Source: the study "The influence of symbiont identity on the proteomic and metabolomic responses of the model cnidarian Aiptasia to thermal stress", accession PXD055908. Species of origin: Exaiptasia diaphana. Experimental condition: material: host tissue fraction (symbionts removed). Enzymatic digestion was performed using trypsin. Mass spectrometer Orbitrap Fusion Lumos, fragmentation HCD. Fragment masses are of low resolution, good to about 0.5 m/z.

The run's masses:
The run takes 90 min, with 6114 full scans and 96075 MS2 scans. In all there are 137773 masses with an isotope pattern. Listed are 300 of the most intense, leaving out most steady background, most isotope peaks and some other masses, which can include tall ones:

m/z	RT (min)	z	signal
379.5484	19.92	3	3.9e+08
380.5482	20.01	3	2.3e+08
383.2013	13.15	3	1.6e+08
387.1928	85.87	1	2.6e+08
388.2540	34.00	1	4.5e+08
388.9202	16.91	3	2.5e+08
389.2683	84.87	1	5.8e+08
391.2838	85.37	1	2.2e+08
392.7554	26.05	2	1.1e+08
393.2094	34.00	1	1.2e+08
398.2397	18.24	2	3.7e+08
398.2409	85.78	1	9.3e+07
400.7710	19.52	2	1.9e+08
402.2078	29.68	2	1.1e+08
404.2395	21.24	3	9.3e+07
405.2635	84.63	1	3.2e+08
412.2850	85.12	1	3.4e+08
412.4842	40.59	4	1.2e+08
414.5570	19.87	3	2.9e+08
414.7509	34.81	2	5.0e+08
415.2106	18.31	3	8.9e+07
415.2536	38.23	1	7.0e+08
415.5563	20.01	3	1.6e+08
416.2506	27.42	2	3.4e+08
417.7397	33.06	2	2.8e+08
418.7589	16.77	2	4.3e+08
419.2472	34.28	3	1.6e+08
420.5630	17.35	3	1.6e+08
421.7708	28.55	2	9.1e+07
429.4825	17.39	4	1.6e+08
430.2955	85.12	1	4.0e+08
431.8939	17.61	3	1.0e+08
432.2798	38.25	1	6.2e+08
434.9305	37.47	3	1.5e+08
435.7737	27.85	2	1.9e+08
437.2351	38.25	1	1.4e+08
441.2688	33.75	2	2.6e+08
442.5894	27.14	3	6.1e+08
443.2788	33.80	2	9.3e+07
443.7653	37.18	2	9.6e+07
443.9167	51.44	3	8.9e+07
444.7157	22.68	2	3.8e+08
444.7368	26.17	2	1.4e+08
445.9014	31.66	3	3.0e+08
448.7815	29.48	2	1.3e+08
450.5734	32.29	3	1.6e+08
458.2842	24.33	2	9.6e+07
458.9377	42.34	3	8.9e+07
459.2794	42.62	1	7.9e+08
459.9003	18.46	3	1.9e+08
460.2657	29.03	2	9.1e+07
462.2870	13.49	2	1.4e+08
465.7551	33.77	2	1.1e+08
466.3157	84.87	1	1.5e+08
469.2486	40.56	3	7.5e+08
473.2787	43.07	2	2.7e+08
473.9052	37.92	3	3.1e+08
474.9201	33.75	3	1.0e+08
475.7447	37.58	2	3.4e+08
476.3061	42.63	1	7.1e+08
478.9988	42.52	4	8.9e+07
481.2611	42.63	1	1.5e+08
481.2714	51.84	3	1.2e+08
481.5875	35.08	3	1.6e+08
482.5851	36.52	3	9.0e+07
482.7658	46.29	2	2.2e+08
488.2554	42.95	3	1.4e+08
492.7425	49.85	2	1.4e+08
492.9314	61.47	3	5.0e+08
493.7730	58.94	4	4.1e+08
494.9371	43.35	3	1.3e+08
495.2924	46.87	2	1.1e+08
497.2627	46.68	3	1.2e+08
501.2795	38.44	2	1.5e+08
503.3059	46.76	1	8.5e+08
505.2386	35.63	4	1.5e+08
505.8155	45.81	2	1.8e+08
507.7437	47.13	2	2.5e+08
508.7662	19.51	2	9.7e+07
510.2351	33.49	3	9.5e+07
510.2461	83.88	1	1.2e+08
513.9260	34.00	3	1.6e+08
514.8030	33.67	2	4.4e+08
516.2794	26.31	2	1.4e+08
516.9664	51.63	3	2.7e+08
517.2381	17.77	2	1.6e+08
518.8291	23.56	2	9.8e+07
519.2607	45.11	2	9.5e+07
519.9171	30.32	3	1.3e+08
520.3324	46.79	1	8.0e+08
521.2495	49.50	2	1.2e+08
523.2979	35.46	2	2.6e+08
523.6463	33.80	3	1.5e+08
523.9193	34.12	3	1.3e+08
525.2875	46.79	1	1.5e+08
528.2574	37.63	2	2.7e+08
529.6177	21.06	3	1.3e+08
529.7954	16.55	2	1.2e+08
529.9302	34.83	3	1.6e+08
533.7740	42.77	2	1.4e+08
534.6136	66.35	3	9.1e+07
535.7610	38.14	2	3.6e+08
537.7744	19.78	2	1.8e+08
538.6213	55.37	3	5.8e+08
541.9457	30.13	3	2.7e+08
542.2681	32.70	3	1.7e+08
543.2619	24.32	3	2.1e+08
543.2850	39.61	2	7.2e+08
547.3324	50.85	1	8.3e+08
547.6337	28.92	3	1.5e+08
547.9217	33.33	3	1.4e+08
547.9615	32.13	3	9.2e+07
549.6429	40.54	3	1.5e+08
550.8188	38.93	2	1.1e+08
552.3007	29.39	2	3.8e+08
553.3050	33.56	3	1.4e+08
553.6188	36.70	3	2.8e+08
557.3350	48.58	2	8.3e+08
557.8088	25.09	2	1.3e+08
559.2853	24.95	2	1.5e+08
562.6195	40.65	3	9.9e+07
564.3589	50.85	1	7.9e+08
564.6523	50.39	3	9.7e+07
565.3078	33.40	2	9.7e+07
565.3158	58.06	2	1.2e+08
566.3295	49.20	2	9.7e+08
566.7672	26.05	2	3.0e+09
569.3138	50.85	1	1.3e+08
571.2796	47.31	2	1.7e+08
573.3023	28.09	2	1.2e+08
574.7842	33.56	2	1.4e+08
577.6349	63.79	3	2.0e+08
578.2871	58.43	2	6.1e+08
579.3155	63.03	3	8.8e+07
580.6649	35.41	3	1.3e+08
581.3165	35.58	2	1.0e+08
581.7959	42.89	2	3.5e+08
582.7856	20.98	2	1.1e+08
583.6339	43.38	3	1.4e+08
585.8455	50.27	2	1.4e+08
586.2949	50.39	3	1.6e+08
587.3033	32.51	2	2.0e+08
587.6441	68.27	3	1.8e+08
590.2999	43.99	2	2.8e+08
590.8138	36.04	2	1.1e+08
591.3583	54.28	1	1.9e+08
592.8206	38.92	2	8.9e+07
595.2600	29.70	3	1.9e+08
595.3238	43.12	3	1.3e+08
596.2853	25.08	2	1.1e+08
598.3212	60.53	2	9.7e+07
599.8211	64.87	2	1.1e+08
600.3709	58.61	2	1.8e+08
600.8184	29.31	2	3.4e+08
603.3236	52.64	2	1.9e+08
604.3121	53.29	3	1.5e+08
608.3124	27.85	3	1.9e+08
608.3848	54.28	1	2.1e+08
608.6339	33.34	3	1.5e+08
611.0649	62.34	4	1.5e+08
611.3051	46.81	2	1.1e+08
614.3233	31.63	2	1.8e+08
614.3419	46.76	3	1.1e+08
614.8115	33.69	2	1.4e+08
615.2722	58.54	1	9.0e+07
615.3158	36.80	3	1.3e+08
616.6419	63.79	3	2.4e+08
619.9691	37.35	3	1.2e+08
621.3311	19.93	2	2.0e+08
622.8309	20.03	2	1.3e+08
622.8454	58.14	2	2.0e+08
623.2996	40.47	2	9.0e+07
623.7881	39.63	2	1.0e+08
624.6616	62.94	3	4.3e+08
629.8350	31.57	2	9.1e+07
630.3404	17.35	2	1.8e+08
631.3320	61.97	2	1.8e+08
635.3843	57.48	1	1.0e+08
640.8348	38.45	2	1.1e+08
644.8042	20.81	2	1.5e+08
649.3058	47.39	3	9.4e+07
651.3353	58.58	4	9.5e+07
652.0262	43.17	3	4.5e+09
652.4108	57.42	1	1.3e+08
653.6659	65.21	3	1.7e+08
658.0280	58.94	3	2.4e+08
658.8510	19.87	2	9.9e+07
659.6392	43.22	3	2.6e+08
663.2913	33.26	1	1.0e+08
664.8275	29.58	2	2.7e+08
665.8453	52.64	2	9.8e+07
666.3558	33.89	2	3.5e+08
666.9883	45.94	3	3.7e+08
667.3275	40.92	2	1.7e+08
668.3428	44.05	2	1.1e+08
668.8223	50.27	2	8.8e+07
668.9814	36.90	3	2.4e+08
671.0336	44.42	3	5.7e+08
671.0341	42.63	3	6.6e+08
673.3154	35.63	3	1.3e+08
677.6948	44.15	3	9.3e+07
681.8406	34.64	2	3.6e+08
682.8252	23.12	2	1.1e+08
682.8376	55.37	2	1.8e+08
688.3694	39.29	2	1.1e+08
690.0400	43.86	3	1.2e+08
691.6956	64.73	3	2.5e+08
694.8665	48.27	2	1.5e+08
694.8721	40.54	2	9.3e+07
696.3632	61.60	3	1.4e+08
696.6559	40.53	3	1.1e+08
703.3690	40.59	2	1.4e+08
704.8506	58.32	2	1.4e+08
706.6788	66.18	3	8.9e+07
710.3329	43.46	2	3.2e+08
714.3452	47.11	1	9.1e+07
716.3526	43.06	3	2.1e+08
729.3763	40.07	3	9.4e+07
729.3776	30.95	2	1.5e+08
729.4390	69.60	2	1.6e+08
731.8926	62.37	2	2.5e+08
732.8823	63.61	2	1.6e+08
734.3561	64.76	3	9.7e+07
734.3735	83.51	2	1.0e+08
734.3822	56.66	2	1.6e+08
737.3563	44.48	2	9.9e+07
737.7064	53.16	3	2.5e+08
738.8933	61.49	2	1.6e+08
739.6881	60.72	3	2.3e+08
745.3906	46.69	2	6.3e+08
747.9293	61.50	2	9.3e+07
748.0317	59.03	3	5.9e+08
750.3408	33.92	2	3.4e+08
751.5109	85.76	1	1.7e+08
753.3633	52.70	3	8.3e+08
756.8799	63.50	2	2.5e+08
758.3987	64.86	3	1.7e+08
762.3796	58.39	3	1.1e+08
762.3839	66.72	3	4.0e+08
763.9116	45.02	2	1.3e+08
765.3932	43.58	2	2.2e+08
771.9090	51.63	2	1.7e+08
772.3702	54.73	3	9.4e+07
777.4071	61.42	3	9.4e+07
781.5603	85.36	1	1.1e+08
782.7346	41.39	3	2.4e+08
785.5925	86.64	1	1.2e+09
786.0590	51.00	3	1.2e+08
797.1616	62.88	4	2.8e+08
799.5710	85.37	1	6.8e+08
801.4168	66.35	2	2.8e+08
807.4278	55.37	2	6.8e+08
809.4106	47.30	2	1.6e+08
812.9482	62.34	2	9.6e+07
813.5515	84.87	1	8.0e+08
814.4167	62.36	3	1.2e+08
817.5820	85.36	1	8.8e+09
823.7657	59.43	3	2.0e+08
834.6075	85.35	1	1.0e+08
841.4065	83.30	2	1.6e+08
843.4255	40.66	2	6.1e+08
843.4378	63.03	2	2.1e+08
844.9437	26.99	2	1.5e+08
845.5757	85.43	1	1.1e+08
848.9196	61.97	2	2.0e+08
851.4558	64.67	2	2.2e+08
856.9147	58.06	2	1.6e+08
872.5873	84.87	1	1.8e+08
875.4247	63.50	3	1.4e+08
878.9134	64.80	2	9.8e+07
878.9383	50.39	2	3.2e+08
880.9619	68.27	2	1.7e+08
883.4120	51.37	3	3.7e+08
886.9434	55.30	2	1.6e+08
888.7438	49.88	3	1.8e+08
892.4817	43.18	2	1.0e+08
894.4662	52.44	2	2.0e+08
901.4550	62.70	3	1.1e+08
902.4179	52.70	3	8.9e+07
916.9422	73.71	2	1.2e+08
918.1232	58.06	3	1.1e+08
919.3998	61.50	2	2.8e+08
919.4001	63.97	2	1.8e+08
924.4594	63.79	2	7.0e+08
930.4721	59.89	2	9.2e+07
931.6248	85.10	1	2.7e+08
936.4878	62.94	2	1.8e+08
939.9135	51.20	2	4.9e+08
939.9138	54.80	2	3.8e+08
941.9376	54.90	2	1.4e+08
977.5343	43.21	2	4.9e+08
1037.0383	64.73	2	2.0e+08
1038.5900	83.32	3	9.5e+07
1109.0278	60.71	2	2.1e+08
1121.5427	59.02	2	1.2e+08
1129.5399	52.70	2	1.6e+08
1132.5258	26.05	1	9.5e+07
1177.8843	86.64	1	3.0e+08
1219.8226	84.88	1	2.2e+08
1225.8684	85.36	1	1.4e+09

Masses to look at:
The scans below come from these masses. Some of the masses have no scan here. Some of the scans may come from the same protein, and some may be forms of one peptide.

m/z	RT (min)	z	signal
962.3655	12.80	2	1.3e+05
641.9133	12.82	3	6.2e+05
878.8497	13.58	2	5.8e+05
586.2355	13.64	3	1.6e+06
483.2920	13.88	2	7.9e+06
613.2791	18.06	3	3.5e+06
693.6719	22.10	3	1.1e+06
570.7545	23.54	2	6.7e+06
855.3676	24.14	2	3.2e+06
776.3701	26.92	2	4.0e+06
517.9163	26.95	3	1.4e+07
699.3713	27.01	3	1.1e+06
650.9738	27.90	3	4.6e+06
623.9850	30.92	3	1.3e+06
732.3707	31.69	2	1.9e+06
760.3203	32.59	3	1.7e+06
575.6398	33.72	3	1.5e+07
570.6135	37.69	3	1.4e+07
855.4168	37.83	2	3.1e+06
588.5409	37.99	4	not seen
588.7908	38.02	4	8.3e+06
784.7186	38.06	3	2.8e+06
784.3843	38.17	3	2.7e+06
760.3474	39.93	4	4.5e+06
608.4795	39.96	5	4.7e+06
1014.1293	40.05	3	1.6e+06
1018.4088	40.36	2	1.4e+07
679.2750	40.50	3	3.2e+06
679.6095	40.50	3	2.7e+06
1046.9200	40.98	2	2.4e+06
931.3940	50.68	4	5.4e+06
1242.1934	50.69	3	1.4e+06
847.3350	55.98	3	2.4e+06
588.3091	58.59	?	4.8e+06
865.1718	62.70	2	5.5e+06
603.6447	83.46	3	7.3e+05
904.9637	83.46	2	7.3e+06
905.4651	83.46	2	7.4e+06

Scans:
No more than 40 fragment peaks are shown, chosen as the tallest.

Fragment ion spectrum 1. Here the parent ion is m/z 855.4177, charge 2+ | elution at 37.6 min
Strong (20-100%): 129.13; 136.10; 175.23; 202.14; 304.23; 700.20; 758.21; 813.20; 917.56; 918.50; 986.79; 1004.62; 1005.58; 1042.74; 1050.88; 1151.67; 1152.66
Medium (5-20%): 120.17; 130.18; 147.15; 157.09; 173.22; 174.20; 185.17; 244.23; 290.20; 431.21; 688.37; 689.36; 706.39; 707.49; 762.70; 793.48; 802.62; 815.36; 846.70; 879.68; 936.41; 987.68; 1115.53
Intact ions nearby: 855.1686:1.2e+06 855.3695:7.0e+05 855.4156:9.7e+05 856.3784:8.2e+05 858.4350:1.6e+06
Sequence: SNNDKFSPC[Carbamidomethyl]SLTAIR
Estimated confidence: almost certain
Annotation:
* 120.17 = imm. F
* 157.09 = y1-H2O
* 175.23 = y1
* 185.17 = b2-NH3
* 202.14 = b2
* 431.21 = b4
* 688.37 = b6-H2O
* 706.39 = b6
* 793.48 = b7
* 846.70 = p-H2O++
* 917.56 = y8
* 918.50 = y8 isotope
* 1004.62 = y9
* 1005.58 = y9 isotope
* 1151.67 = y10
* 1152.66 = y10 isotope

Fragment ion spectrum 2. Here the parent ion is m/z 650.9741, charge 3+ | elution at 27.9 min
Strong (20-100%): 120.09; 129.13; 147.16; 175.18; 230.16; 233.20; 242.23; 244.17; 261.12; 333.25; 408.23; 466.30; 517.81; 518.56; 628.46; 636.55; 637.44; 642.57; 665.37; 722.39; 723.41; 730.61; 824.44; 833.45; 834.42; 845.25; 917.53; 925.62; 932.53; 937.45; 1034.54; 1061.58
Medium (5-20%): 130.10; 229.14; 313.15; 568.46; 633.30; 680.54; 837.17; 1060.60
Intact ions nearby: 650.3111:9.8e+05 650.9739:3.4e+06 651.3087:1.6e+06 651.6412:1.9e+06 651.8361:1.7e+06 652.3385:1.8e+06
Sequence: LKLSVEC[Carbamidomethyl]SPSQGPC[Carbamidomethyl]C[Carbamidomethyl]TK
Estimated confidence: almost certain
Annotation:
* 129.13 = y1-H2O
* 147.16 = y1
* 230.16 = y2-H2O
* 242.23 = b2
* 333.25 = y5++
* 408.23 = y3
* 517.81 = y9++
* 568.46 = y4
* 665.37 = y5
* 722.39 = y6
* 723.41 = y6 isotope
* 833.45 = y7-NH3
* 834.42 = y7-NH3 isotope
* 917.53 = b8
* 937.45 = y8
* 1034.54 = y9

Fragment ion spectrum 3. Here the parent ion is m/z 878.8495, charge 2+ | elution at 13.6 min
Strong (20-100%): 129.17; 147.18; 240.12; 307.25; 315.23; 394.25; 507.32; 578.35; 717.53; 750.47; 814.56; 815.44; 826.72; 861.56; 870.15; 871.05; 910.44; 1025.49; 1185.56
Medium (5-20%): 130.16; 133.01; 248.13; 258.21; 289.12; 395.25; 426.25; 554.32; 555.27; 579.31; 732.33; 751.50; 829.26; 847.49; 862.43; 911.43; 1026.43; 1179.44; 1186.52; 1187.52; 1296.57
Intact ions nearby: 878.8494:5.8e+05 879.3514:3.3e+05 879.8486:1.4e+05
Sequence: EKGEQC[Carbamidomethyl]DC[Carbamidomethyl]GDALSC[Carbamidomethyl]K
Estimated confidence: almost certain
Annotation:
* 129.17 = y1-H2O
* 147.18 = y1
* 240.12 = b2-H2O
* 258.21 = b2
* 289.12 = y2-H2O
* 307.25 = y2
* 315.23 = b3
* 394.25 = y3
* 395.25 = y3 isotope
* 426.25 = b4-H2O
* 507.32 = y4
* 554.32 = b5-H2O
* 578.35 = y5
* 579.31 = y5 isotope
* 732.33 = b6
* 750.47 = y7 or y13++
* 814.56 = y14++
* 847.49 = b7
* 870.15 = p-H2O++
* 910.44 = y8
* 911.43 = y8 isotope
* 1025.49 = y9
* 1026.43 = y9 isotope
* 1179.44 = b10
* 1185.56 = y10
* 1186.52 = y10 isotope
* 1296.57 = y11-NH3

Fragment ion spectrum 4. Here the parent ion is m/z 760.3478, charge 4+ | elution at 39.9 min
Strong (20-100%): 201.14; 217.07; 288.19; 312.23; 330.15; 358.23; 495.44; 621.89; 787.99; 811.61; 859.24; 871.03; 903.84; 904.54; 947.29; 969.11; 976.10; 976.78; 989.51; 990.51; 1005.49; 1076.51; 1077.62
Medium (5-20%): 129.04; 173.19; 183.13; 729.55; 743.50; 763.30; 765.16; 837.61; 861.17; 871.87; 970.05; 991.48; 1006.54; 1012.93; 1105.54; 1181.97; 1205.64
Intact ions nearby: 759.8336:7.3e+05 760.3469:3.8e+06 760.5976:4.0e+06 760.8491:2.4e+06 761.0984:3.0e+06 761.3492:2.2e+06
Sequence: ISEVTFAHELGHGFGSQHDPEGTC[Carbamidomethyl]SPGGK
Estimated confidence: highly likely
Annotation:
* 129.04 = y1-H2O
* 173.19 = a2
* 183.13 = b2-H2O
* 201.14 = b2
* 312.23 = b3-H2O
* 330.15 = b3
* 358.23 = y4
* 495.44 = y10++
* 763.30 = y8
* 859.24 = y17++
* 871.03 = y25+++
* 903.84 = y26+++
* 976.10 = y28+++
* 989.51 = y10
* 990.51 = y10 isotope
* 1012.93 = y20++
* 1077.62 = y21++
* 1181.97 = y23++

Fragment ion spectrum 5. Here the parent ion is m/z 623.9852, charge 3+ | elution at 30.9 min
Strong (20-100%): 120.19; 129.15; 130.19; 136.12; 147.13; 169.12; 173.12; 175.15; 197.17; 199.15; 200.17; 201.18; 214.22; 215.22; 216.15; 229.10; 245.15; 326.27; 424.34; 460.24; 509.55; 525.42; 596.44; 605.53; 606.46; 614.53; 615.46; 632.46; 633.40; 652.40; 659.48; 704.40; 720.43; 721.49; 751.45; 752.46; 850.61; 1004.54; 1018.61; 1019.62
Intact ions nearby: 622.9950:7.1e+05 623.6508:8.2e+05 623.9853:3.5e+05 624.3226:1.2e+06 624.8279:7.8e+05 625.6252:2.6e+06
Sequence: QITVYDESNVPAKYNK picked at isotope +1
Estimated confidence: about even
Annotation:
* 129.15 = y1-H2O
* 136.12 = imm. Y
* 147.13 = y1
* 214.22 = a2
* 326.27 = b3-NH3
* 424.34 = y3
* 605.53 = b5 or y5-H2O
* 606.46 = y5-NH3
* 659.48 = b12++
* 720.43 = y6 or b6

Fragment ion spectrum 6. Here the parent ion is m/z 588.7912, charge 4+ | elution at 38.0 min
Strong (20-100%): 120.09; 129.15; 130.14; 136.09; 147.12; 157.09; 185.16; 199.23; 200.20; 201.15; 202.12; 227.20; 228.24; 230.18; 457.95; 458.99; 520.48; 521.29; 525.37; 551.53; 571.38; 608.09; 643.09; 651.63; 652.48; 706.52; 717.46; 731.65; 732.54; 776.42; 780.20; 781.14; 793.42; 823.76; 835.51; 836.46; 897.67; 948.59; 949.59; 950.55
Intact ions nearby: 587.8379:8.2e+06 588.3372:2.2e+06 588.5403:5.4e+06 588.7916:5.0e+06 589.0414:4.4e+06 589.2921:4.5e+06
Sequence: SNNDKFSPC[Carbamidomethyl]SLTAIRDNVNAK picked at isotope +1
Estimated confidence: highly likely
Annotation:
* 120.09 = imm. F
* 129.15 = y1-H2O
* 147.12 = y1
* 185.16 = b2-NH3
* 202.12 = b2
* 520.48 = y14+++
* 551.53 = y10++
* 608.09 = y11++
* 651.63 = y12++
* 717.46 = y19+++
* 731.65 = y13++
* 776.42 = b7-NH3
* 780.20 = y14++
* 793.42 = b7
* 823.76 = y15++

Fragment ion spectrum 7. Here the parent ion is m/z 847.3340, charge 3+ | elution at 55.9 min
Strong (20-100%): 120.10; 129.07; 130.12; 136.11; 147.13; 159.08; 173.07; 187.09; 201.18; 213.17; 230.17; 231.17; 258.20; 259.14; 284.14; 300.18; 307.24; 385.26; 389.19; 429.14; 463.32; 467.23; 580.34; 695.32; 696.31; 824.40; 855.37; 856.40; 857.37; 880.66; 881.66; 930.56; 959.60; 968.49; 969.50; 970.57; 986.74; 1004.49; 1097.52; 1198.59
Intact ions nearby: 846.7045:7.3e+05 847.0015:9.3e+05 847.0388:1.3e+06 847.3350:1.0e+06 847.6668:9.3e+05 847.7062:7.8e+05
Sequence: YGLEEC[Carbamidomethyl]QC[Carbamidomethyl]TAETELC[Carbamidomethyl]DIC[Carbamidomethyl]C[Carbamidomethyl]K picked at isotope +1
Estimated confidence: almost certain
Annotation:
* 136.11 = imm. Y
* 147.13 = y1
* 307.24 = y2
* 463.32 = b4
* 467.23 = y3
* 580.34 = y4
* 695.32 = y5
* 696.31 = y5 isotope
* 855.37 = y6
* 856.40 = y6 isotope
* 968.49 = y7
* 969.50 = y7 isotope
* 1097.52 = y8
* 1198.59 = y9

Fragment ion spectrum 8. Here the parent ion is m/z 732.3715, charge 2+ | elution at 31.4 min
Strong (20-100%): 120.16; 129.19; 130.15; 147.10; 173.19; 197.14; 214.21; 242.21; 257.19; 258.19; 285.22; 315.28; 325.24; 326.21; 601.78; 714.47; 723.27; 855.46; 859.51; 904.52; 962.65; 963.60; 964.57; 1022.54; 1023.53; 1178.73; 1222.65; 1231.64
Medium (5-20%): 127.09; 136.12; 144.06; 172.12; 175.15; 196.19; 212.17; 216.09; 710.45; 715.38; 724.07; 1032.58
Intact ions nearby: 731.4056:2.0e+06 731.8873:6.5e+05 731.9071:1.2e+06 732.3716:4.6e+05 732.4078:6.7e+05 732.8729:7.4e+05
Sequence: QITVYDESNVPAK
Estimated confidence: highly likely
Annotation:
* 129.19 = y1-H2O
* 136.12 = imm. Y
* 147.10 = y1
* 214.21 = a2
* 242.21 = b2
* 315.28 = y3 or a3
* 325.24 = b3-H2O
* 326.21 = b3-NH3
* 723.27 = p-H2O++
* 859.51 = y8
* 1022.54 = y9
* 1023.53 = y9 isotope
* 1032.58 = b9-H2O
* 1222.65 = y11

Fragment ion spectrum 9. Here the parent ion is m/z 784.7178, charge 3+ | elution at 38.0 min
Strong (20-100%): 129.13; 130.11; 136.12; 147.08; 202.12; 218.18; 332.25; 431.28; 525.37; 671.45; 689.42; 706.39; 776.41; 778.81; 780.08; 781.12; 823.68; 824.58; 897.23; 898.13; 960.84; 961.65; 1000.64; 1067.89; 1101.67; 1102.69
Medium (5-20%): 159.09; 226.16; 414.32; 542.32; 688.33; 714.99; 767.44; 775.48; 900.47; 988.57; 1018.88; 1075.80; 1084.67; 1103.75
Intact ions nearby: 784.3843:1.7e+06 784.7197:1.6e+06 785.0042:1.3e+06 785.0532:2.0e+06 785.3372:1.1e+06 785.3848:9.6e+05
Sequence: SNNDKFSPC[Carbamidomethyl]SLTAIRDNVNAK picked at isotope +1
Estimated confidence: almost certain
Annotation:
* 129.13 = y1-H2O
* 147.08 = y1
* 202.12 = b2
* 218.18 = y2
* 332.25 = y3
* 414.32 = y4-NH3
* 431.28 = y4
* 542.32 = b5-NH3 or y10-H2O++
* 688.33 = b6-H2O
* 689.42 = b6-NH3
* 706.39 = b6
* 775.48 = b7-H2O
* 776.41 = b7-NH3
* 778.81 = p-H2O+++
* 780.08 = y14++
* 823.68 = y15++
* 897.23 = y16++
* 960.84 = b17++ or y17++
* 1000.64 = y9
* 1018.88 = y18++
* 1067.89 = b19++
* 1075.80 = y19++
* 1084.67 = y10-NH3
* 1101.67 = y10

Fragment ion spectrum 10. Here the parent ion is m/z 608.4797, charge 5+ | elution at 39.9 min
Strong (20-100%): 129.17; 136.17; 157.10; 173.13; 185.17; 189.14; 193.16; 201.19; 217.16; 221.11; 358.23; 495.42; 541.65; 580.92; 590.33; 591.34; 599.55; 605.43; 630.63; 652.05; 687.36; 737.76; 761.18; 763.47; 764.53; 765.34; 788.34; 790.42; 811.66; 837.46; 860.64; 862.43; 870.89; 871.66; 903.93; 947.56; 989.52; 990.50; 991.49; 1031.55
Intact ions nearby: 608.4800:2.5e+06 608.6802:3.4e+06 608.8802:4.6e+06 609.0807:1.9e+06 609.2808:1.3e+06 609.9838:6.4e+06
The same neutral mass as scan 4, in a different charge state and at about the same time. The peaks in common include scan 4's b2, y4, y10, y10++, y25+++ and y26+++.
Sequence: ISEVTFAHELGHGFGSQHDPEGTC[Carbamidomethyl]SPGGK
Estimated confidence: highly likely
Annotation:
* 129.17 = y1-H2O
* 173.13 = a2
* 201.19 = b2
* 358.23 = y4
* 495.42 = y10++
* 605.43 = y6
* 763.47 = y8 or b14++
* 788.34 = y23+++
* 837.46 = y24+++
* 870.89 = y25+++
* 903.93 = y26+++
* 989.52 = y10
* 990.50 = y10 isotope

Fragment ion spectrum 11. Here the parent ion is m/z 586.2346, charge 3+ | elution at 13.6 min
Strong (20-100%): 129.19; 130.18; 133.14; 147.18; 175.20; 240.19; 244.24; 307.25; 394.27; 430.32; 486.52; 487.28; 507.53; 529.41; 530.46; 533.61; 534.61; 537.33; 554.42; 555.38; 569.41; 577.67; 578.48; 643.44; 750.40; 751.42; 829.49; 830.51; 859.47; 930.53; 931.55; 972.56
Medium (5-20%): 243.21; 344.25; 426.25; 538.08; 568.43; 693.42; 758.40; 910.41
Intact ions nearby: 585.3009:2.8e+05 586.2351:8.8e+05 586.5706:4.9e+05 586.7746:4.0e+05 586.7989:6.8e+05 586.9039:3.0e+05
The same neutral mass as scan 3, in a different charge state and at about the same time. Shared peaks include scan 3's y1, y2, y3, y4, y5 and y8.
Sequence: EKGEQC[Carbamidomethyl]DC[Carbamidomethyl]GDALSC[Carbamidomethyl]K
Estimated confidence: almost certain
Annotation:
* 129.19 = y1-H2O
* 147.18 = y1
* 240.19 = b2-H2O
* 307.25 = y2
* 394.27 = y3
* 426.25 = b4-H2O
* 507.53 = y4
* 554.42 = b5-H2O
* 555.38 = b5-NH3
* 578.48 = y5
* 693.42 = y6
* 750.40 = y7 or y13++
* 910.41 = y8

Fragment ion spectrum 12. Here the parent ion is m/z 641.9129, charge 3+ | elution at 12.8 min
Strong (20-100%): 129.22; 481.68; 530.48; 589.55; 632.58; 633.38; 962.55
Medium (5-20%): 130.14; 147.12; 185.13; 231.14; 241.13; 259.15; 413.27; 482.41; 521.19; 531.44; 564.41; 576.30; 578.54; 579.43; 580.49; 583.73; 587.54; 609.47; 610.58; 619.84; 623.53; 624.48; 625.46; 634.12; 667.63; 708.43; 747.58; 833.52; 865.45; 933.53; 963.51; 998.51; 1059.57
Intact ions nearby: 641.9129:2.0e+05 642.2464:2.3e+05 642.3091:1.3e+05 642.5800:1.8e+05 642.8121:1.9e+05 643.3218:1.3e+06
Sequence: EEGDC[Carbamidomethyl]C[Carbamidomethyl]NPPGTKDEC[Carbamidomethyl]R
Estimated confidence: almost certain
Annotation:
* 231.14 = a2
* 241.13 = b2-H2O
* 259.15 = b2
* 413.27 = b4-H2O
* 481.68 = b8++ or y8++
* 530.48 = b9++ or y9++
* 578.54 = y10-H2O++
* 579.43 = y4
* 587.54 = y10++
* 609.47 = b11++
* 667.63 = y11++
* 747.58 = y12++
* 833.52 = y14++
* 865.45 = y7 or b7
* 962.55 = y8 or b8
* 1059.57 = y9 or b9

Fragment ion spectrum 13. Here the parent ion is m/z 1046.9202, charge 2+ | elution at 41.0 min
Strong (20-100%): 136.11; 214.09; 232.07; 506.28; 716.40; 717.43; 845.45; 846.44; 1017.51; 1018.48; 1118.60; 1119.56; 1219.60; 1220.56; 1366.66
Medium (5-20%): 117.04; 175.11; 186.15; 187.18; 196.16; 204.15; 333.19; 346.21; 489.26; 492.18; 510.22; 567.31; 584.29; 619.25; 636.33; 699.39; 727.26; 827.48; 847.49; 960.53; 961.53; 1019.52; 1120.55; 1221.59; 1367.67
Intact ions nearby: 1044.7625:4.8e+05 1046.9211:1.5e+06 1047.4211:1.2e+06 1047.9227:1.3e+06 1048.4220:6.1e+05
Sequence: [Carbamidomethyl]-SSYDGC[Carbamidomethyl]FTTGDEPIC[Carbamidomethyl]GNR
Estimated confidence: more likely than not
Annotation:
* 117.04 = a1
* 136.11 = imm. Y
* 175.11 = y1
* 204.15 = a2
* 214.09 = b2-H2O
* 232.07 = b2
* 346.21 = y3
* 489.26 = y4-NH3
* 492.18 = b4-H2O
* 506.28 = y4
* 510.22 = b4
* 567.31 = b5
* 619.25 = y5
* 699.39 = y6-NH3 or a6
* 716.40 = y6
* 717.43 = y6 isotope
* 727.26 = b6
* 827.48 = y7-H2O
* 845.45 = y7
* 846.44 = y7 isotope
* 960.53 = y8
* 961.53 = y8 isotope
* 1017.51 = y9
* 1018.48 = y9 isotope
* 1118.60 = y10
* 1119.56 = y10 isotope
* 1219.60 = y11
* 1220.56 = y11 isotope
* 1366.66 = y12
* 1367.67 = y12 isotope

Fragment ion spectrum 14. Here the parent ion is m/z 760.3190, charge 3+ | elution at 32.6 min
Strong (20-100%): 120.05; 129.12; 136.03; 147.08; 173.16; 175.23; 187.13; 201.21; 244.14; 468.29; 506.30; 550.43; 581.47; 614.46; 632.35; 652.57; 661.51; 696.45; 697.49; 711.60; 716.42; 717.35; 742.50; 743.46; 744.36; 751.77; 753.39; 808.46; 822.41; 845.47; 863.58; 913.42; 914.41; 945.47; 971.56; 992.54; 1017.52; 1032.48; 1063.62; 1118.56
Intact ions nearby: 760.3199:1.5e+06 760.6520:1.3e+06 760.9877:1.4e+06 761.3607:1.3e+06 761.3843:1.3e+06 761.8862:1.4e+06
Sequence: SRSSYDGC[Carbamidomethyl]FTTGDEPIC[Carbamidomethyl]GNR
Estimated confidence: almost certain
Annotation:
* 120.05 = imm. F
* 136.03 = imm. Y
* 175.23 = y1
* 244.14 = b2
* 506.30 = y4
* 581.47 = b10++ or b5
* 696.45 = b6
* 697.49 = b6 isotope
* 716.42 = y6
* 717.35 = y6 isotope
* 753.39 = b7
* 845.47 = y7
* 913.42 = b8
* 914.41 = b8 isotope
* 1017.52 = y9
* 1032.48 = a9
* 1118.56 = y10

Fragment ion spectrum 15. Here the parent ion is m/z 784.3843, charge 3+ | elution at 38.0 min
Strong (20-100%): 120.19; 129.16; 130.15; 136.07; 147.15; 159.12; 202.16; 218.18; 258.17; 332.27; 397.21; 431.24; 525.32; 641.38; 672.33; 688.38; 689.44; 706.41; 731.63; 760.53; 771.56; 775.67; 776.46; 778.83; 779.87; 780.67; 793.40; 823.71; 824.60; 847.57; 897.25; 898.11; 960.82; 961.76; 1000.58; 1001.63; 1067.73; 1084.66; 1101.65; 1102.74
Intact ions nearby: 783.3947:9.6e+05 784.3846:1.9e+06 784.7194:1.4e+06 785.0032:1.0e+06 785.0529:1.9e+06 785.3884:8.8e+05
Against scan 1, this peptide measures about 641.31 Da heavier. Recurring here: scan 1's b2, b6 and b7.
Sequence: SNNDKFSPC[Carbamidomethyl]SLTAIRDNVNAK
Estimated confidence: almost certain
Annotation:
* 120.19 = imm. F
* 129.16 = y1-H2O
* 147.15 = y1
* 202.16 = b2
* 218.18 = y2
* 332.27 = y3
* 397.21 = b7++
* 431.24 = b4 or y4
* 641.38 = y17+++ or b17+++
* 688.38 = b6-H2O
* 706.41 = b6
* 731.63 = y13++
* 779.87 = y14++
* 793.40 = b7
* 823.71 = y15++
* 897.25 = y16++
* 960.82 = b17++ or y17++
* 1000.58 = y9
* 1067.73 = b19++
* 1084.66 = y10-NH3
* 1101.65 = y10
* 1102.74 = y10 isotope

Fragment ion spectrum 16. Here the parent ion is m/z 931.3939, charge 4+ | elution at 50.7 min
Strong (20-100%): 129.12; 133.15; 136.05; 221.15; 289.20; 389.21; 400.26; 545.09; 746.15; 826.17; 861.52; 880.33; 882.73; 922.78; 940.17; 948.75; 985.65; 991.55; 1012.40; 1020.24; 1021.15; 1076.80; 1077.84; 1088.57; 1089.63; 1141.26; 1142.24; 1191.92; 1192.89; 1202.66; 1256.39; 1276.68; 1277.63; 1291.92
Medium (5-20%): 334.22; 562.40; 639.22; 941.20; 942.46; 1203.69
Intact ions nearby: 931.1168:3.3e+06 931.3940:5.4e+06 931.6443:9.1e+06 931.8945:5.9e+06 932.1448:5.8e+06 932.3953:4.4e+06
Sequence: YGLEEC[Carbamidomethyl]QC[Carbamidomethyl]TAETELC[Carbamidomethyl]DIC[Carbamidomethyl]C[Carbamidomethyl]KNPGKDEC[Carbamidomethyl]LAAK
Estimated confidence: almost certain
Annotation:
* 129.12 = y1-H2O
* 136.05 = imm. Y
* 221.15 = b2
* 289.20 = y3
* 334.22 = b3
* 545.09 = y10++
* 562.40 = y5
* 746.15 = y13++
* 826.17 = y14++
* 861.52 = y22+++
* 880.33 = b7
* 882.73 = y15++
* 922.78 = b15++
* 940.17 = y16++
* 948.75 = y24+++
* 991.55 = y9
* 1012.40 = a8
* 1020.24 = y17++
* 1076.80 = y18++
* 1088.57 = y10
* 1089.63 = y10 isotope
* 1141.26 = y19++
* 1191.92 = y20++
* 1202.66 = y11
* 1203.69 = y11 isotope
* 1256.39 = y21++
* 1291.92 = y22++

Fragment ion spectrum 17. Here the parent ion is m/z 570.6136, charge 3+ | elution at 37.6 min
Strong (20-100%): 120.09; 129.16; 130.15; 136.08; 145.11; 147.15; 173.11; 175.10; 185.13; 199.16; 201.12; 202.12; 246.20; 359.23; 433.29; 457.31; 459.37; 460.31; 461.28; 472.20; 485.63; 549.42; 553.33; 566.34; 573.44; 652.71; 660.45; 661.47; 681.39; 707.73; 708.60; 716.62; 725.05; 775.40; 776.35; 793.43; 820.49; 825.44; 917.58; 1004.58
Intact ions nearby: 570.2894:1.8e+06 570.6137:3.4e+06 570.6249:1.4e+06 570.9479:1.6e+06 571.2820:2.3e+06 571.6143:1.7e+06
Same neutral mass as scan 1, in a different charge state and at about the same time. Recurring here: that scan's b7, y1, y8 and y9.
Sequence: SNNDKFSPC[Carbamidomethyl]SLTAIR
Estimated confidence: almost certain
Annotation:
* 120.09 = imm. F
* 175.10 = y1
* 185.13 = b2-NH3
* 359.23 = y3
* 459.37 = y8++
* 460.31 = y4
* 461.28 = y4 isotope
* 573.44 = y5
* 660.45 = y6
* 661.47 = y6 isotope
* 775.40 = b7-H2O
* 793.43 = b7
* 820.49 = y7
* 917.58 = y8
* 1004.58 = y9

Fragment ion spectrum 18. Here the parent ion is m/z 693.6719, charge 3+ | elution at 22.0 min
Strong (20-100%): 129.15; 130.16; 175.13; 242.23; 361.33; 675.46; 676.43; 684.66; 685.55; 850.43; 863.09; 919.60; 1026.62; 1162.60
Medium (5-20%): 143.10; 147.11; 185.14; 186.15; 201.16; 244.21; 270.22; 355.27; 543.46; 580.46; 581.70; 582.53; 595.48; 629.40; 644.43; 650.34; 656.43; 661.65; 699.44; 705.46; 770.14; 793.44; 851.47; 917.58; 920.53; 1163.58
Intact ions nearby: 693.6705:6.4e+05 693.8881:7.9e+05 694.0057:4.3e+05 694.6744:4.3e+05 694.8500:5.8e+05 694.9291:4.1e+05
Against scan 2, this peptide measures about 128.09 Da heavier. Shared peaks include scan 2's b2, b8 and y1. Moved by the same mass: that scan's y5 to 793.44 (y6 here), y6 to 850.43 (y7 here), y9 to 1162.60 (y10 here).
Sequence: LKLSVEC[Carbamidomethyl]SPSQGPC[Carbamidomethyl]C[Carbamidomethyl]TKK
Estimated confidence: highly likely
Annotation:
* 129.15 = y1-H2O
* 147.11 = y1
* 242.23 = b2
* 355.27 = b3
* 705.46 = y12++
* 770.14 = y13++
* 793.44 = y6
* 850.43 = y7
* 851.47 = y7 isotope
* 863.09 = y15++
* 917.58 = b8
* 919.60 = y16++
* 1162.60 = y10
* 1163.58 = y10 isotope

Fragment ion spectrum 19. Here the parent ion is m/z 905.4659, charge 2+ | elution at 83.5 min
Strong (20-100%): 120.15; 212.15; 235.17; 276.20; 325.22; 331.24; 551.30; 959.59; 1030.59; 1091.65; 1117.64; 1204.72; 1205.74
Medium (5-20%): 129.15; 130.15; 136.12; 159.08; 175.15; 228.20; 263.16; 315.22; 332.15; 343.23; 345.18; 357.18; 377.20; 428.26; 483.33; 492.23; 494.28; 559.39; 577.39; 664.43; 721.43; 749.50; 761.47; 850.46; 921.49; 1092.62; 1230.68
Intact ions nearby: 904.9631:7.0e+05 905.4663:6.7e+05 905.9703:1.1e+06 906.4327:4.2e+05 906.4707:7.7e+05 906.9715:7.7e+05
Sequence: DFDGGILGLAWIGYPSK picked at isotope +1
Estimated confidence: almost certain
Annotation:
* 120.15 = imm. F
* 129.15 = y1-H2O
* 130.15 = y1-NH3
* 136.12 = imm. Y
* 159.08 = imm. W
* 235.17 = a2
* 263.16 = b2
* 331.24 = y3
* 492.23 = b5
* 494.28 = y4
* 551.30 = y5
* 577.39 = a6
* 664.43 = y6
* 850.46 = y7
* 921.49 = y8
* 959.59 = b10
* 1091.65 = y10
* 1092.62 = y10 isotope
* 1117.64 = a11
* 1204.72 = y11
* 1205.74 = y11 isotope
* 1230.68 = a12

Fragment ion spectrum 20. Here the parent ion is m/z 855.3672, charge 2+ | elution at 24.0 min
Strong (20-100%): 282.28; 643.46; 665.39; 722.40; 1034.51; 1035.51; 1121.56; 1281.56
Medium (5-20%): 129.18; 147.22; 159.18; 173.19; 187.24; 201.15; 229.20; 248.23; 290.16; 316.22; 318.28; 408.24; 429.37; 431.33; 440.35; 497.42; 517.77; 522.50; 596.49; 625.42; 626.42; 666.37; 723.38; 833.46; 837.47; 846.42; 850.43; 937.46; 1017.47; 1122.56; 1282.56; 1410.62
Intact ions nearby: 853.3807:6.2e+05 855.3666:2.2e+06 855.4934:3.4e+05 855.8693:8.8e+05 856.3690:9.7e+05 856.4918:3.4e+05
Compared with scan 2, this peptide measures about 241.18 Da lighter. Recurring here: scan 2's y1, y3, y5, y6, y8, y9 and y9++.
Sequence: LSVEC[Carbamidomethyl]SPSQGPC[Carbamidomethyl]C[Carbamidomethyl]TK
Estimated confidence: almost certain
Annotation:
* 129.18 = y1-H2O
* 147.22 = y1
* 173.19 = a2
* 201.15 = b2
* 248.23 = y2
* 282.28 = b3-H2O
* 408.24 = y3
* 429.37 = b4
* 517.77 = y9++
* 665.39 = y5
* 666.37 = y5 isotope
* 722.40 = y6
* 723.38 = y6 isotope
* 833.46 = y7-NH3
* 846.42 = p-H2O++
* 850.43 = y7
* 937.46 = y8
* 1017.47 = y9-NH3
* 1034.51 = y9
* 1035.51 = y9 isotope
* 1121.56 = y10
* 1122.56 = y10 isotope
* 1281.56 = y11
* 1282.56 = y11 isotope
* 1410.62 = y12

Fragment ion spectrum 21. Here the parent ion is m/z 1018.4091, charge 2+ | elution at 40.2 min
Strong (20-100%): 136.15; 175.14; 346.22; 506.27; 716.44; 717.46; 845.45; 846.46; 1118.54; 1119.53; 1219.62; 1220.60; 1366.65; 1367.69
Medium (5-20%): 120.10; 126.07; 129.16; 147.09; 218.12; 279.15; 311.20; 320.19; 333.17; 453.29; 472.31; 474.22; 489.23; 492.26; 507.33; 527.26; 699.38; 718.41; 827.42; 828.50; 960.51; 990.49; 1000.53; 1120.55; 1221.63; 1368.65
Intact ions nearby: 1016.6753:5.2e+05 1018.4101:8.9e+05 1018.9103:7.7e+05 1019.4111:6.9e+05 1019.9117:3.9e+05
Against scan 14, the neutral mass is about 243.13 Da lighter. The peaks in common include that scan's y4, y6, y7 and y10. Moved by the same mass: that scan's b6 to 453.29 (b4 here).
Sequence: SSYDGC[Carbamidomethyl]FTTGDEPIC[Carbamidomethyl]GNR
Estimated confidence: almost certain
Annotation:
* 120.10 = imm. F
* 136.15 = imm. Y
* 147.09 = a2
* 175.14 = b2 or y1
* 320.19 = b3-H2O
* 346.22 = y3
* 453.29 = b4
* 489.23 = y4-NH3
* 492.26 = b5-H2O
* 506.27 = y4
* 507.33 = y4 isotope
* 699.38 = y6-NH3
* 716.44 = y6
* 717.46 = y6 isotope
* 827.42 = y7-H2O
* 828.50 = y7-H2O isotope
* 845.45 = y7
* 846.46 = y7 isotope
* 960.51 = y8
* 1000.53 = y9-NH3
* 1118.54 = y10
* 1119.53 = y10 isotope
* 1219.62 = y11
* 1220.60 = y11 isotope
* 1366.65 = y12
* 1367.69 = y12 isotope

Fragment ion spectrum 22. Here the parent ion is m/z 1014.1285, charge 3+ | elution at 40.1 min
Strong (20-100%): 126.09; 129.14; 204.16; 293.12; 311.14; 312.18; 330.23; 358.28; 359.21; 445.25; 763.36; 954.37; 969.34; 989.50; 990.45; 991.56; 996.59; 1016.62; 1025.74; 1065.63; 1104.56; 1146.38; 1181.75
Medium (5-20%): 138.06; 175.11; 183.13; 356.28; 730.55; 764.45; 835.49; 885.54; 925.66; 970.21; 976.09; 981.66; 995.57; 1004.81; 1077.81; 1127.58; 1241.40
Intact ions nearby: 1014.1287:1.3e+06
Sequence: ISEVTFAHELGHGFGSQHDPEGTC[Carbamidomethyl]SPGGK picked at isotope +2
Estimated confidence: highly likely
Annotation:
* 129.14 = y1-H2O
* 183.13 = b2-H2O
* 204.16 = y2
* 312.18 = b3-H2O
* 330.23 = b3
* 358.28 = y4
* 359.21 = y4 isotope
* 445.25 = y5
* 763.36 = y8
* 835.49 = b16++
* 885.54 = b8
* 976.09 = y28+++
* 989.50 = y10
* 990.45 = y10 isotope
* 996.59 = b9-H2O
* 1016.62 = b19-H2O++
* 1025.74 = b19++
* 1077.81 = y21++
* 1104.56 = y11
* 1127.58 = b10
* 1146.38 = y22++
* 1181.75 = y23++

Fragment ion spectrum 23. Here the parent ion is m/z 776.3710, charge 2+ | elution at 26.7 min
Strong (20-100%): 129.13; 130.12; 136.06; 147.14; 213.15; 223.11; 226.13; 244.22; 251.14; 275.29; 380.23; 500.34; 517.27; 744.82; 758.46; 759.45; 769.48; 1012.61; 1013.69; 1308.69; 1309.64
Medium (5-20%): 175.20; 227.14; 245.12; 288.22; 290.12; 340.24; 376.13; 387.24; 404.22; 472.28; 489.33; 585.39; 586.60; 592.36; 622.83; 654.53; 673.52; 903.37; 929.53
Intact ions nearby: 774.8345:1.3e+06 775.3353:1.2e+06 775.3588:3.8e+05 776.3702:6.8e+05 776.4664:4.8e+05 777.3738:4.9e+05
Sequence: SYEC[Carbamidomethyl]PEISVKDPK
Estimated confidence: almost certain
Annotation:
* 129.13 = y1-H2O
* 136.06 = imm. Y
* 147.14 = y1
* 223.11 = a2
* 226.13 = y2-H2O
* 244.22 = y2
* 251.14 = b2
* 380.23 = b3
* 586.60 = y5 or y10++
* 673.52 = y6
* 769.48 = y7-NH3
* 1012.61 = y9
* 1013.69 = y9 isotope
* 1308.69 = b11
* 1309.64 = b11 isotope

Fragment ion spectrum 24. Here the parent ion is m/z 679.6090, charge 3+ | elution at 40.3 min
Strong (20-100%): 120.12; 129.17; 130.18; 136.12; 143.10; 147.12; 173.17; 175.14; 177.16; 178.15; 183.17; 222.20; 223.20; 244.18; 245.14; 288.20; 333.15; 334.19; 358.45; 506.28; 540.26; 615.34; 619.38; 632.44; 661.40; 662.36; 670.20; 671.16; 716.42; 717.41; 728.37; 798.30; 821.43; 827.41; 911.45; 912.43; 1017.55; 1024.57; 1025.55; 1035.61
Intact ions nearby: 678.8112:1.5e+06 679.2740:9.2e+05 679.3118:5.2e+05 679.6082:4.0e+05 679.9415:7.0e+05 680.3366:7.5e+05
Sequence: SSYDGC[Carbamidomethyl]FTTGDEPIC[Carbamidomethyl]GNR picked at isotope +1
Estimated confidence: highly likely
Annotation:
* 120.12 = imm. F
* 136.12 = imm. Y
* 147.12 = a2
* 175.14 = y1 or b2
* 506.28 = y4
* 619.38 = y5
* 670.20 = b6
* 716.42 = y6
* 717.41 = y6 isotope
* 827.41 = y7-H2O
* 1017.55 = y9

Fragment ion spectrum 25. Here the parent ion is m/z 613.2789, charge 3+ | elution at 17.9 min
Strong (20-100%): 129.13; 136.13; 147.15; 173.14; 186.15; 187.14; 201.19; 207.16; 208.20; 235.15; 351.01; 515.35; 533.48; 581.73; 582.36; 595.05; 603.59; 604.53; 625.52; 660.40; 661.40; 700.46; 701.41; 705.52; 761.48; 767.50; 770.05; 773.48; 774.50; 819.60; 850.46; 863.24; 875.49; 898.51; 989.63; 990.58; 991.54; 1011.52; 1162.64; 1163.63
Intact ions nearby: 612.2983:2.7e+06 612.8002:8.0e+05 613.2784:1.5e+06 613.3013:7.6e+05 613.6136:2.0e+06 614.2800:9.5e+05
Relative to scan 20, this peptide measures about 128.10 Da heavier. Shared peaks include scan 20's b2 and y1. Shifted by that mass, divided by the ion's charge: that scan's y6 to 850.46 (y7 here), y9 to 1162.64 (y10 here), y9++ to 581.73 (y10++ here).
Sequence: LSVEC[Carbamidomethyl]SPSQGPC[Carbamidomethyl]C[Carbamidomethyl]TKK
Estimated confidence: almost certain
Annotation:
* 129.13 = y1-H2O
* 147.15 = y1
* 173.14 = a2
* 201.19 = b2
* 533.48 = y9++
* 581.73 = y10++
* 625.52 = y11++
* 705.52 = y12++
* 770.05 = y13++
* 773.48 = b7
* 819.60 = y14++
* 850.46 = y7
* 863.24 = y15++
* 1162.64 = y10
* 1163.63 = y10 isotope

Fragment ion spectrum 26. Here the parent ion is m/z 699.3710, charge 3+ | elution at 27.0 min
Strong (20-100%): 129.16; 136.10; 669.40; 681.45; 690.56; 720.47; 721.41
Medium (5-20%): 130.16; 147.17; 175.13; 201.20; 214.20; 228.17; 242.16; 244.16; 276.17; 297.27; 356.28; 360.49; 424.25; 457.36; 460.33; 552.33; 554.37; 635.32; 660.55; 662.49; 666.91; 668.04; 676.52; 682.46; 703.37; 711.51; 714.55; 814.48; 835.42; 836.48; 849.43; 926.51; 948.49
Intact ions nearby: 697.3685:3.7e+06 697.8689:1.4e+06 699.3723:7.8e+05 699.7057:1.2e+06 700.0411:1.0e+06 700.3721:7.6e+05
Sequence: VKQITVYDESNVPAKYNK
Estimated confidence: highly likely
Annotation:
* 129.16 = y1-H2O
* 136.10 = imm. Y
* 147.17 = y1
* 228.17 = b2
* 244.16 = y2-NH3
* 356.28 = b3
* 424.25 = y3
* 552.33 = y4
* 669.40 = b6
* 703.37 = y6-NH3
* 714.55 = y12++
* 720.47 = y6
* 721.41 = y6 isotope
* 814.48 = y14++ or b7-H2O

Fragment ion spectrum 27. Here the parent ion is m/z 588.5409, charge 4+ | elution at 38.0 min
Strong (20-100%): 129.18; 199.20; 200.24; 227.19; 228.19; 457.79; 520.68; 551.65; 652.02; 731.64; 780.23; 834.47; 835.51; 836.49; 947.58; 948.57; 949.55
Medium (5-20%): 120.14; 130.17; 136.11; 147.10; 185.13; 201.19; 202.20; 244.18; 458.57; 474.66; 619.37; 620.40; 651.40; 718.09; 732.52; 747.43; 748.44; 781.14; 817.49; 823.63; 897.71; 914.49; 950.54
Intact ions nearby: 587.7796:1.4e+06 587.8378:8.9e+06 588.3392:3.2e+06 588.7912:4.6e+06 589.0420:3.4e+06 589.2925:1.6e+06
The same neutral mass as scan 15, in a different charge state and at about the same time. The peaks in common include scan 15's b2, y1, y13++, y14++ and y15++.
Sequence: SNNDKFSPC[Carbamidomethyl]SLTAIRDNVNAK
Estimated confidence: highly likely
Annotation:
* 120.14 = imm. F
* 129.18 = y1-H2O
* 147.10 = y1
* 185.13 = b2-NH3
* 202.20 = b2
* 520.68 = y14+++
* 551.65 = y10++
* 651.40 = y12++
* 731.64 = y13++
* 780.23 = y14++
* 823.63 = y15++

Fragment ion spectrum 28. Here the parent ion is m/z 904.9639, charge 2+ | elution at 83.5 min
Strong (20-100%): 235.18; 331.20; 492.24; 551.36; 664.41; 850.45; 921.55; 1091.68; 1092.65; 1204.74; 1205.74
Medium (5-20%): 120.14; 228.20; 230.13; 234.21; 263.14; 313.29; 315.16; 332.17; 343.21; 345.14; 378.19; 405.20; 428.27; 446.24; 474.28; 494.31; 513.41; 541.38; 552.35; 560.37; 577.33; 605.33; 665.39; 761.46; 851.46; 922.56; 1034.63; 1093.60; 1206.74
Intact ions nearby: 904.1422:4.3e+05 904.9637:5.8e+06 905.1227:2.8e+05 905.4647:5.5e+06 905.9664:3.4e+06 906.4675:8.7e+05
Sequence: DFDGGILGLAWIGYPSK
Estimated confidence: almost certain
Annotation:
* 120.14 = imm. F
* 234.21 = y2
* 235.18 = a2
* 263.14 = b2
* 313.29 = y3-H2O
* 331.20 = y3
* 378.19 = b3
* 474.28 = b5-H2O
* 492.24 = b5
* 494.31 = y4
* 551.36 = y5
* 552.35 = y5 isotope
* 577.33 = a6
* 605.33 = b6
* 664.41 = y6
* 665.39 = y6 isotope
* 850.45 = y7
* 851.46 = y7 isotope
* 921.55 = y8
* 922.56 = y8 isotope
* 1034.63 = y9
* 1091.68 = y10
* 1092.65 = y10 isotope
* 1204.74 = y11
* 1205.74 = y11 isotope

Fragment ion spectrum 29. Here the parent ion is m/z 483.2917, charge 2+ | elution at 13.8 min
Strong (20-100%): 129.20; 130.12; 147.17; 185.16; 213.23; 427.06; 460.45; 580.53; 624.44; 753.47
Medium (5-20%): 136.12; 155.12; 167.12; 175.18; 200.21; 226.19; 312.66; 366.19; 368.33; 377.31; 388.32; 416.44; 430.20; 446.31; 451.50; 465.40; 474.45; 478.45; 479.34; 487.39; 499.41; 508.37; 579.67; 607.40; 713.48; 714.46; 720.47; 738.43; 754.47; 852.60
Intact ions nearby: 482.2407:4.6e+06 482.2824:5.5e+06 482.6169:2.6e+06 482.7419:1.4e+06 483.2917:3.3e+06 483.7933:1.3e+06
Sequence: IVEHVAAVK
Estimated confidence: almost certain
Annotation:
* 129.20 = y1-H2O
* 147.17 = y1
* 185.16 = a2
* 213.23 = b2
* 377.31 = y7++
* 388.32 = y4
* 427.06 = y8++
* 474.45 = p-H2O++
* 487.39 = y5
* 607.40 = y6-NH3
* 624.44 = y6
* 720.47 = b7
* 753.47 = y7
* 754.47 = y7 isotope
* 852.60 = y8

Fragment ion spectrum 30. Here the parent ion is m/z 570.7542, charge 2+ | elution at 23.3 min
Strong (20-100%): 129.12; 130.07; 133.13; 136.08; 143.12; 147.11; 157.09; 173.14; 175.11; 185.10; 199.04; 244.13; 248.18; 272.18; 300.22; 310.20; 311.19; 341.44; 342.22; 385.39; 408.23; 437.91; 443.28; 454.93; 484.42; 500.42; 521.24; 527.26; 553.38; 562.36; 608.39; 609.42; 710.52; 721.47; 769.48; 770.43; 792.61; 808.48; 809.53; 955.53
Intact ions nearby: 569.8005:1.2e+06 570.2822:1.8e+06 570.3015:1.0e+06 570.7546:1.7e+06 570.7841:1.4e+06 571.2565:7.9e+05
Sequence: GDC[Carbamidomethyl]SLSIC[Carbamidomethyl]TK
Estimated confidence: almost certain
Annotation:
* 129.12 = y1-H2O
* 147.11 = y1
* 173.14 = b2
* 248.18 = y2
* 408.23 = y3
* 521.24 = y4
* 608.39 = y5
* 609.42 = y5 isotope
* 721.47 = y6
* 808.48 = y7
* 809.53 = y7 isotope

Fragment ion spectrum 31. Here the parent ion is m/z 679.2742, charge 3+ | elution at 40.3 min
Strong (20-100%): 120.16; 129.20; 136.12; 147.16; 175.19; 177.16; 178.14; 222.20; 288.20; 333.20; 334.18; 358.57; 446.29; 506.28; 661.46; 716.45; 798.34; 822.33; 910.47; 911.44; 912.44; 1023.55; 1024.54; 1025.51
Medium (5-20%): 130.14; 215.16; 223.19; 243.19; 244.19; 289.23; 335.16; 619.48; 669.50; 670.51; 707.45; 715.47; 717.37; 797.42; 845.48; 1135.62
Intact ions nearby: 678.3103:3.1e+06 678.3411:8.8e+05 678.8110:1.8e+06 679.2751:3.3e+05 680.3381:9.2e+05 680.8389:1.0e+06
Same neutral mass as scan 21, at another charge and at about the same time. Shared peaks include that scan's y4, y6 and y7.
Sequence: SSYDGC[Carbamidomethyl]FTTGDEPIC[Carbamidomethyl]GNR
Estimated confidence: highly likely
Annotation:
* 120.16 = imm. F
* 136.12 = imm. Y
* 147.16 = a2
* 175.19 = y1 or b2
* 506.28 = y4
* 619.48 = y5
* 670.51 = b6
* 716.45 = y6
* 717.37 = y6 isotope
* 845.48 = y7

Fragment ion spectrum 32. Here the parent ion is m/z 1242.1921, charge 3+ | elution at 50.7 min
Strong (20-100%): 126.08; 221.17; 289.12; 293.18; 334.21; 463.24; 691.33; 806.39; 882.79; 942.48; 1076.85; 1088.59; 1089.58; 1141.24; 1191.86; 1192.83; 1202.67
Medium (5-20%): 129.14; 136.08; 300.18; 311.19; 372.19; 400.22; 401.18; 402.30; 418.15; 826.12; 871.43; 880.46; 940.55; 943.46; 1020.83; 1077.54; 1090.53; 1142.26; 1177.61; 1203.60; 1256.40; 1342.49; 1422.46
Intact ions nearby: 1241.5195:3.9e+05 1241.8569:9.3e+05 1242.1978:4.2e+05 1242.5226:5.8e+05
Sequence: YGLEEC[Carbamidomethyl]QC[Carbamidomethyl]TAETELC[Carbamidomethyl]DIC[Carbamidomethyl]C[Carbamidomethyl]KNPGKDEC[Carbamidomethyl]LAAK picked at isotope +2
Estimated confidence: more likely than not
Other possibilities: YGLEEC[Carbamidomethyl]QC[Carbamidomethyl]TAETELC[Carbamidomethyl]DIC[Carbamidomethyl]C[Carbamidomethyl]KN[Deamidated]PGKDEC[Carbamidomethyl]LAAK picked at isotope +1 (less likely)
The 1 Da shift has two readings: isotope or deamidation.
Annotation for the first candidate:
* 129.14 = y1-H2O
* 136.08 = imm. Y
* 221.17 = b2
* 289.12 = y3
* 334.21 = b3
* 402.30 = y4
* 463.24 = b4
* 691.33 = y6
* 806.39 = y7
* 826.12 = y14++
* 880.46 = b7
* 882.79 = y15++
* 1076.85 = y18++
* 1088.59 = y10
* 1089.58 = y10 isotope
* 1141.24 = y19++
* 1191.86 = y20++
* 1202.67 = y11
* 1203.60 = y11 isotope
* 1256.40 = y21++
* 1342.49 = y23++
* 1422.46 = y24++

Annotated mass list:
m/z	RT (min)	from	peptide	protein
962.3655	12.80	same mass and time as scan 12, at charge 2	EEGDC[Carbamidomethyl]C[Carbamidomethyl]NPPGTKDEC[Carbamidomethyl]R	ADAM10 endopeptidase (A0A913XV00)
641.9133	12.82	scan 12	EEGDC[Carbamidomethyl]C[Carbamidomethyl]NPPGTKDEC[Carbamidomethyl]R	ADAM10 endopeptidase (A0A913XV00)
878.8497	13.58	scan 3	EKGEQC[Carbamidomethyl]DC[Carbamidomethyl]GDALSC[Carbamidomethyl]K	ADAM10 endopeptidase (A0A913XV00)
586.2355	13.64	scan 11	EKGEQC[Carbamidomethyl]DC[Carbamidomethyl]GDALSC[Carbamidomethyl]K	ADAM10 endopeptidase (A0A913XV00)
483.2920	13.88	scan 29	IVEHVAAVK	ADAM10 endopeptidase (A0A913XV00)
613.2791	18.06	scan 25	LSVEC[Carbamidomethyl]SPSQGPC[Carbamidomethyl]C[Carbamidomethyl]TKK	ADAM10 endopeptidase (A0A913XV00)
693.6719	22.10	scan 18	LKLSVEC[Carbamidomethyl]SPSQGPC[Carbamidomethyl]C[Carbamidomethyl]TKK	ADAM10 endopeptidase (A0A913XV00)
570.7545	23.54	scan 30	GDC[Carbamidomethyl]SLSIC[Carbamidomethyl]TK	ADAM10 endopeptidase (A0A913XV00)
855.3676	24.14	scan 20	LSVEC[Carbamidomethyl]SPSQGPC[Carbamidomethyl]C[Carbamidomethyl]TK	ADAM10 endopeptidase (A0A913XV00)
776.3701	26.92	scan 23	SYEC[Carbamidomethyl]PEISVKDPK	ADAM10 endopeptidase (A0A913XV00)
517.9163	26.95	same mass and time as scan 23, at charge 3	SYEC[Carbamidomethyl]PEISVKDPK	ADAM10 endopeptidase (A0A913XV00)
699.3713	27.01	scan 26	VKQITVYDESNVPAKYNK	ADAM10 endopeptidase (A0A913XV00)
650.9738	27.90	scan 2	LKLSVEC[Carbamidomethyl]SPSQGPC[Carbamidomethyl]C[Carbamidomethyl]TK	ADAM10 endopeptidase (A0A913XV00)
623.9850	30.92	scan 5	QITVYDESNVPAKYNK picked at isotope +1 (only a guess)	ADAM10 endopeptidase (A0A913XV00), if the peptide is right
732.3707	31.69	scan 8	QITVYDESNVPAK	ADAM10 endopeptidase (A0A913XV00)
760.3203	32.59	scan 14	SRSSYDGC[Carbamidomethyl]FTTGDEPIC[Carbamidomethyl]GNR	ADAM10 endopeptidase (A0A913XV00)
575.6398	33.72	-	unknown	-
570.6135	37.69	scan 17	SNNDKFSPC[Carbamidomethyl]SLTAIR	ADAM10 endopeptidase (A0A913XV00)
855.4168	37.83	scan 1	SNNDKFSPC[Carbamidomethyl]SLTAIR	ADAM10 endopeptidase (A0A913XV00)
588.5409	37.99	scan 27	SNNDKFSPC[Carbamidomethyl]SLTAIRDNVNAK	ADAM10 endopeptidase (A0A913XV00)
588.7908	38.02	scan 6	SNNDKFSPC[Carbamidomethyl]SLTAIRDNVNAK picked at isotope +1	ADAM10 endopeptidase (A0A913XV00)
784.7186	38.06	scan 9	SNNDKFSPC[Carbamidomethyl]SLTAIRDNVNAK picked at isotope +1	ADAM10 endopeptidase (A0A913XV00)
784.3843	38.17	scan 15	SNNDKFSPC[Carbamidomethyl]SLTAIRDNVNAK	ADAM10 endopeptidase (A0A913XV00)
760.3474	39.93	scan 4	ISEVTFAHELGHGFGSQHDPEGTC[Carbamidomethyl]SPGGK	ADAM10 endopeptidase (A0A913XV00)
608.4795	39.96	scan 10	ISEVTFAHELGHGFGSQHDPEGTC[Carbamidomethyl]SPGGK	ADAM10 endopeptidase (A0A913XV00)
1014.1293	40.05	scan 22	ISEVTFAHELGHGFGSQHDPEGTC[Carbamidomethyl]SPGGK picked at isotope +2	ADAM10 endopeptidase (A0A913XV00)
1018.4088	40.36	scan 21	SSYDGC[Carbamidomethyl]FTTGDEPIC[Carbamidomethyl]GNR	ADAM10 endopeptidase (A0A913XV00)
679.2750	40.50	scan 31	SSYDGC[Carbamidomethyl]FTTGDEPIC[Carbamidomethyl]GNR	ADAM10 endopeptidase (A0A913XV00)
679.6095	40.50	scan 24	SSYDGC[Carbamidomethyl]FTTGDEPIC[Carbamidomethyl]GNR picked at isotope +1	ADAM10 endopeptidase (A0A913XV00)
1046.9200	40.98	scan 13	[Carbamidomethyl]-SSYDGC[Carbamidomethyl]FTTGDEPIC[Carbamidomethyl]GNR (uncertain)	ADAM10 endopeptidase (A0A913XV00), if the peptide is right
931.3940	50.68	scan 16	YGLEEC[Carbamidomethyl]QC[Carbamidomethyl]TAETELC[Carbamidomethyl]DIC[Carbamidomethyl]C[Carbamidomethyl]KNPGKDEC[Carbamidomethyl]LAAK	ADAM10 endopeptidase (A0A913XV00)
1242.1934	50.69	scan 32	YGLEEC[Carbamidomethyl]QC[Carbamidomethyl]TAETELC[Carbamidomethyl]DIC[Carbamidomethyl]C[Carbamidomethyl]KNPGKDEC[Carbamidomethyl]LAAK picked at isotope +2 (uncertain)	ADAM10 endopeptidase (A0A913XV00)
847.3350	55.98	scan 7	YGLEEC[Carbamidomethyl]QC[Carbamidomethyl]TAETELC[Carbamidomethyl]DIC[Carbamidomethyl]C[Carbamidomethyl]K picked at isotope +1	ADAM10 endopeptidase (A0A913XV00)
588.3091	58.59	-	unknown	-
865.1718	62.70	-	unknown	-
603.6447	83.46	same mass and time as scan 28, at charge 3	DFDGGILGLAWIGYPSK	ADAM10 endopeptidase (A0A913XV00)
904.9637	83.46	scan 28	DFDGGILGLAWIGYPSK	ADAM10 endopeptidase (A0A913XV00)
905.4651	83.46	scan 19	DFDGGILGLAWIGYPSK picked at isotope +1	ADAM10 endopeptidase (A0A913XV00)

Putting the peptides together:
- Scans 1, 2, 3, 4, 6, 7, 8, 9, 10, 11, 12, 14, 15, 16, 17, 18, 19, 20, 21, 22, 23, 24, 25, 26, 27, 28, 29, 30, 31 and 32: 19 peptides of ADAM10 endopeptidase (A0A913XV00). These scans cover residues 225-233, 257-274, 304-320, 354-382, 398-418, 420-439, 442-490, 515-527 and 541-581 of its 712 residues. Scans 5 and 13 may belong here too.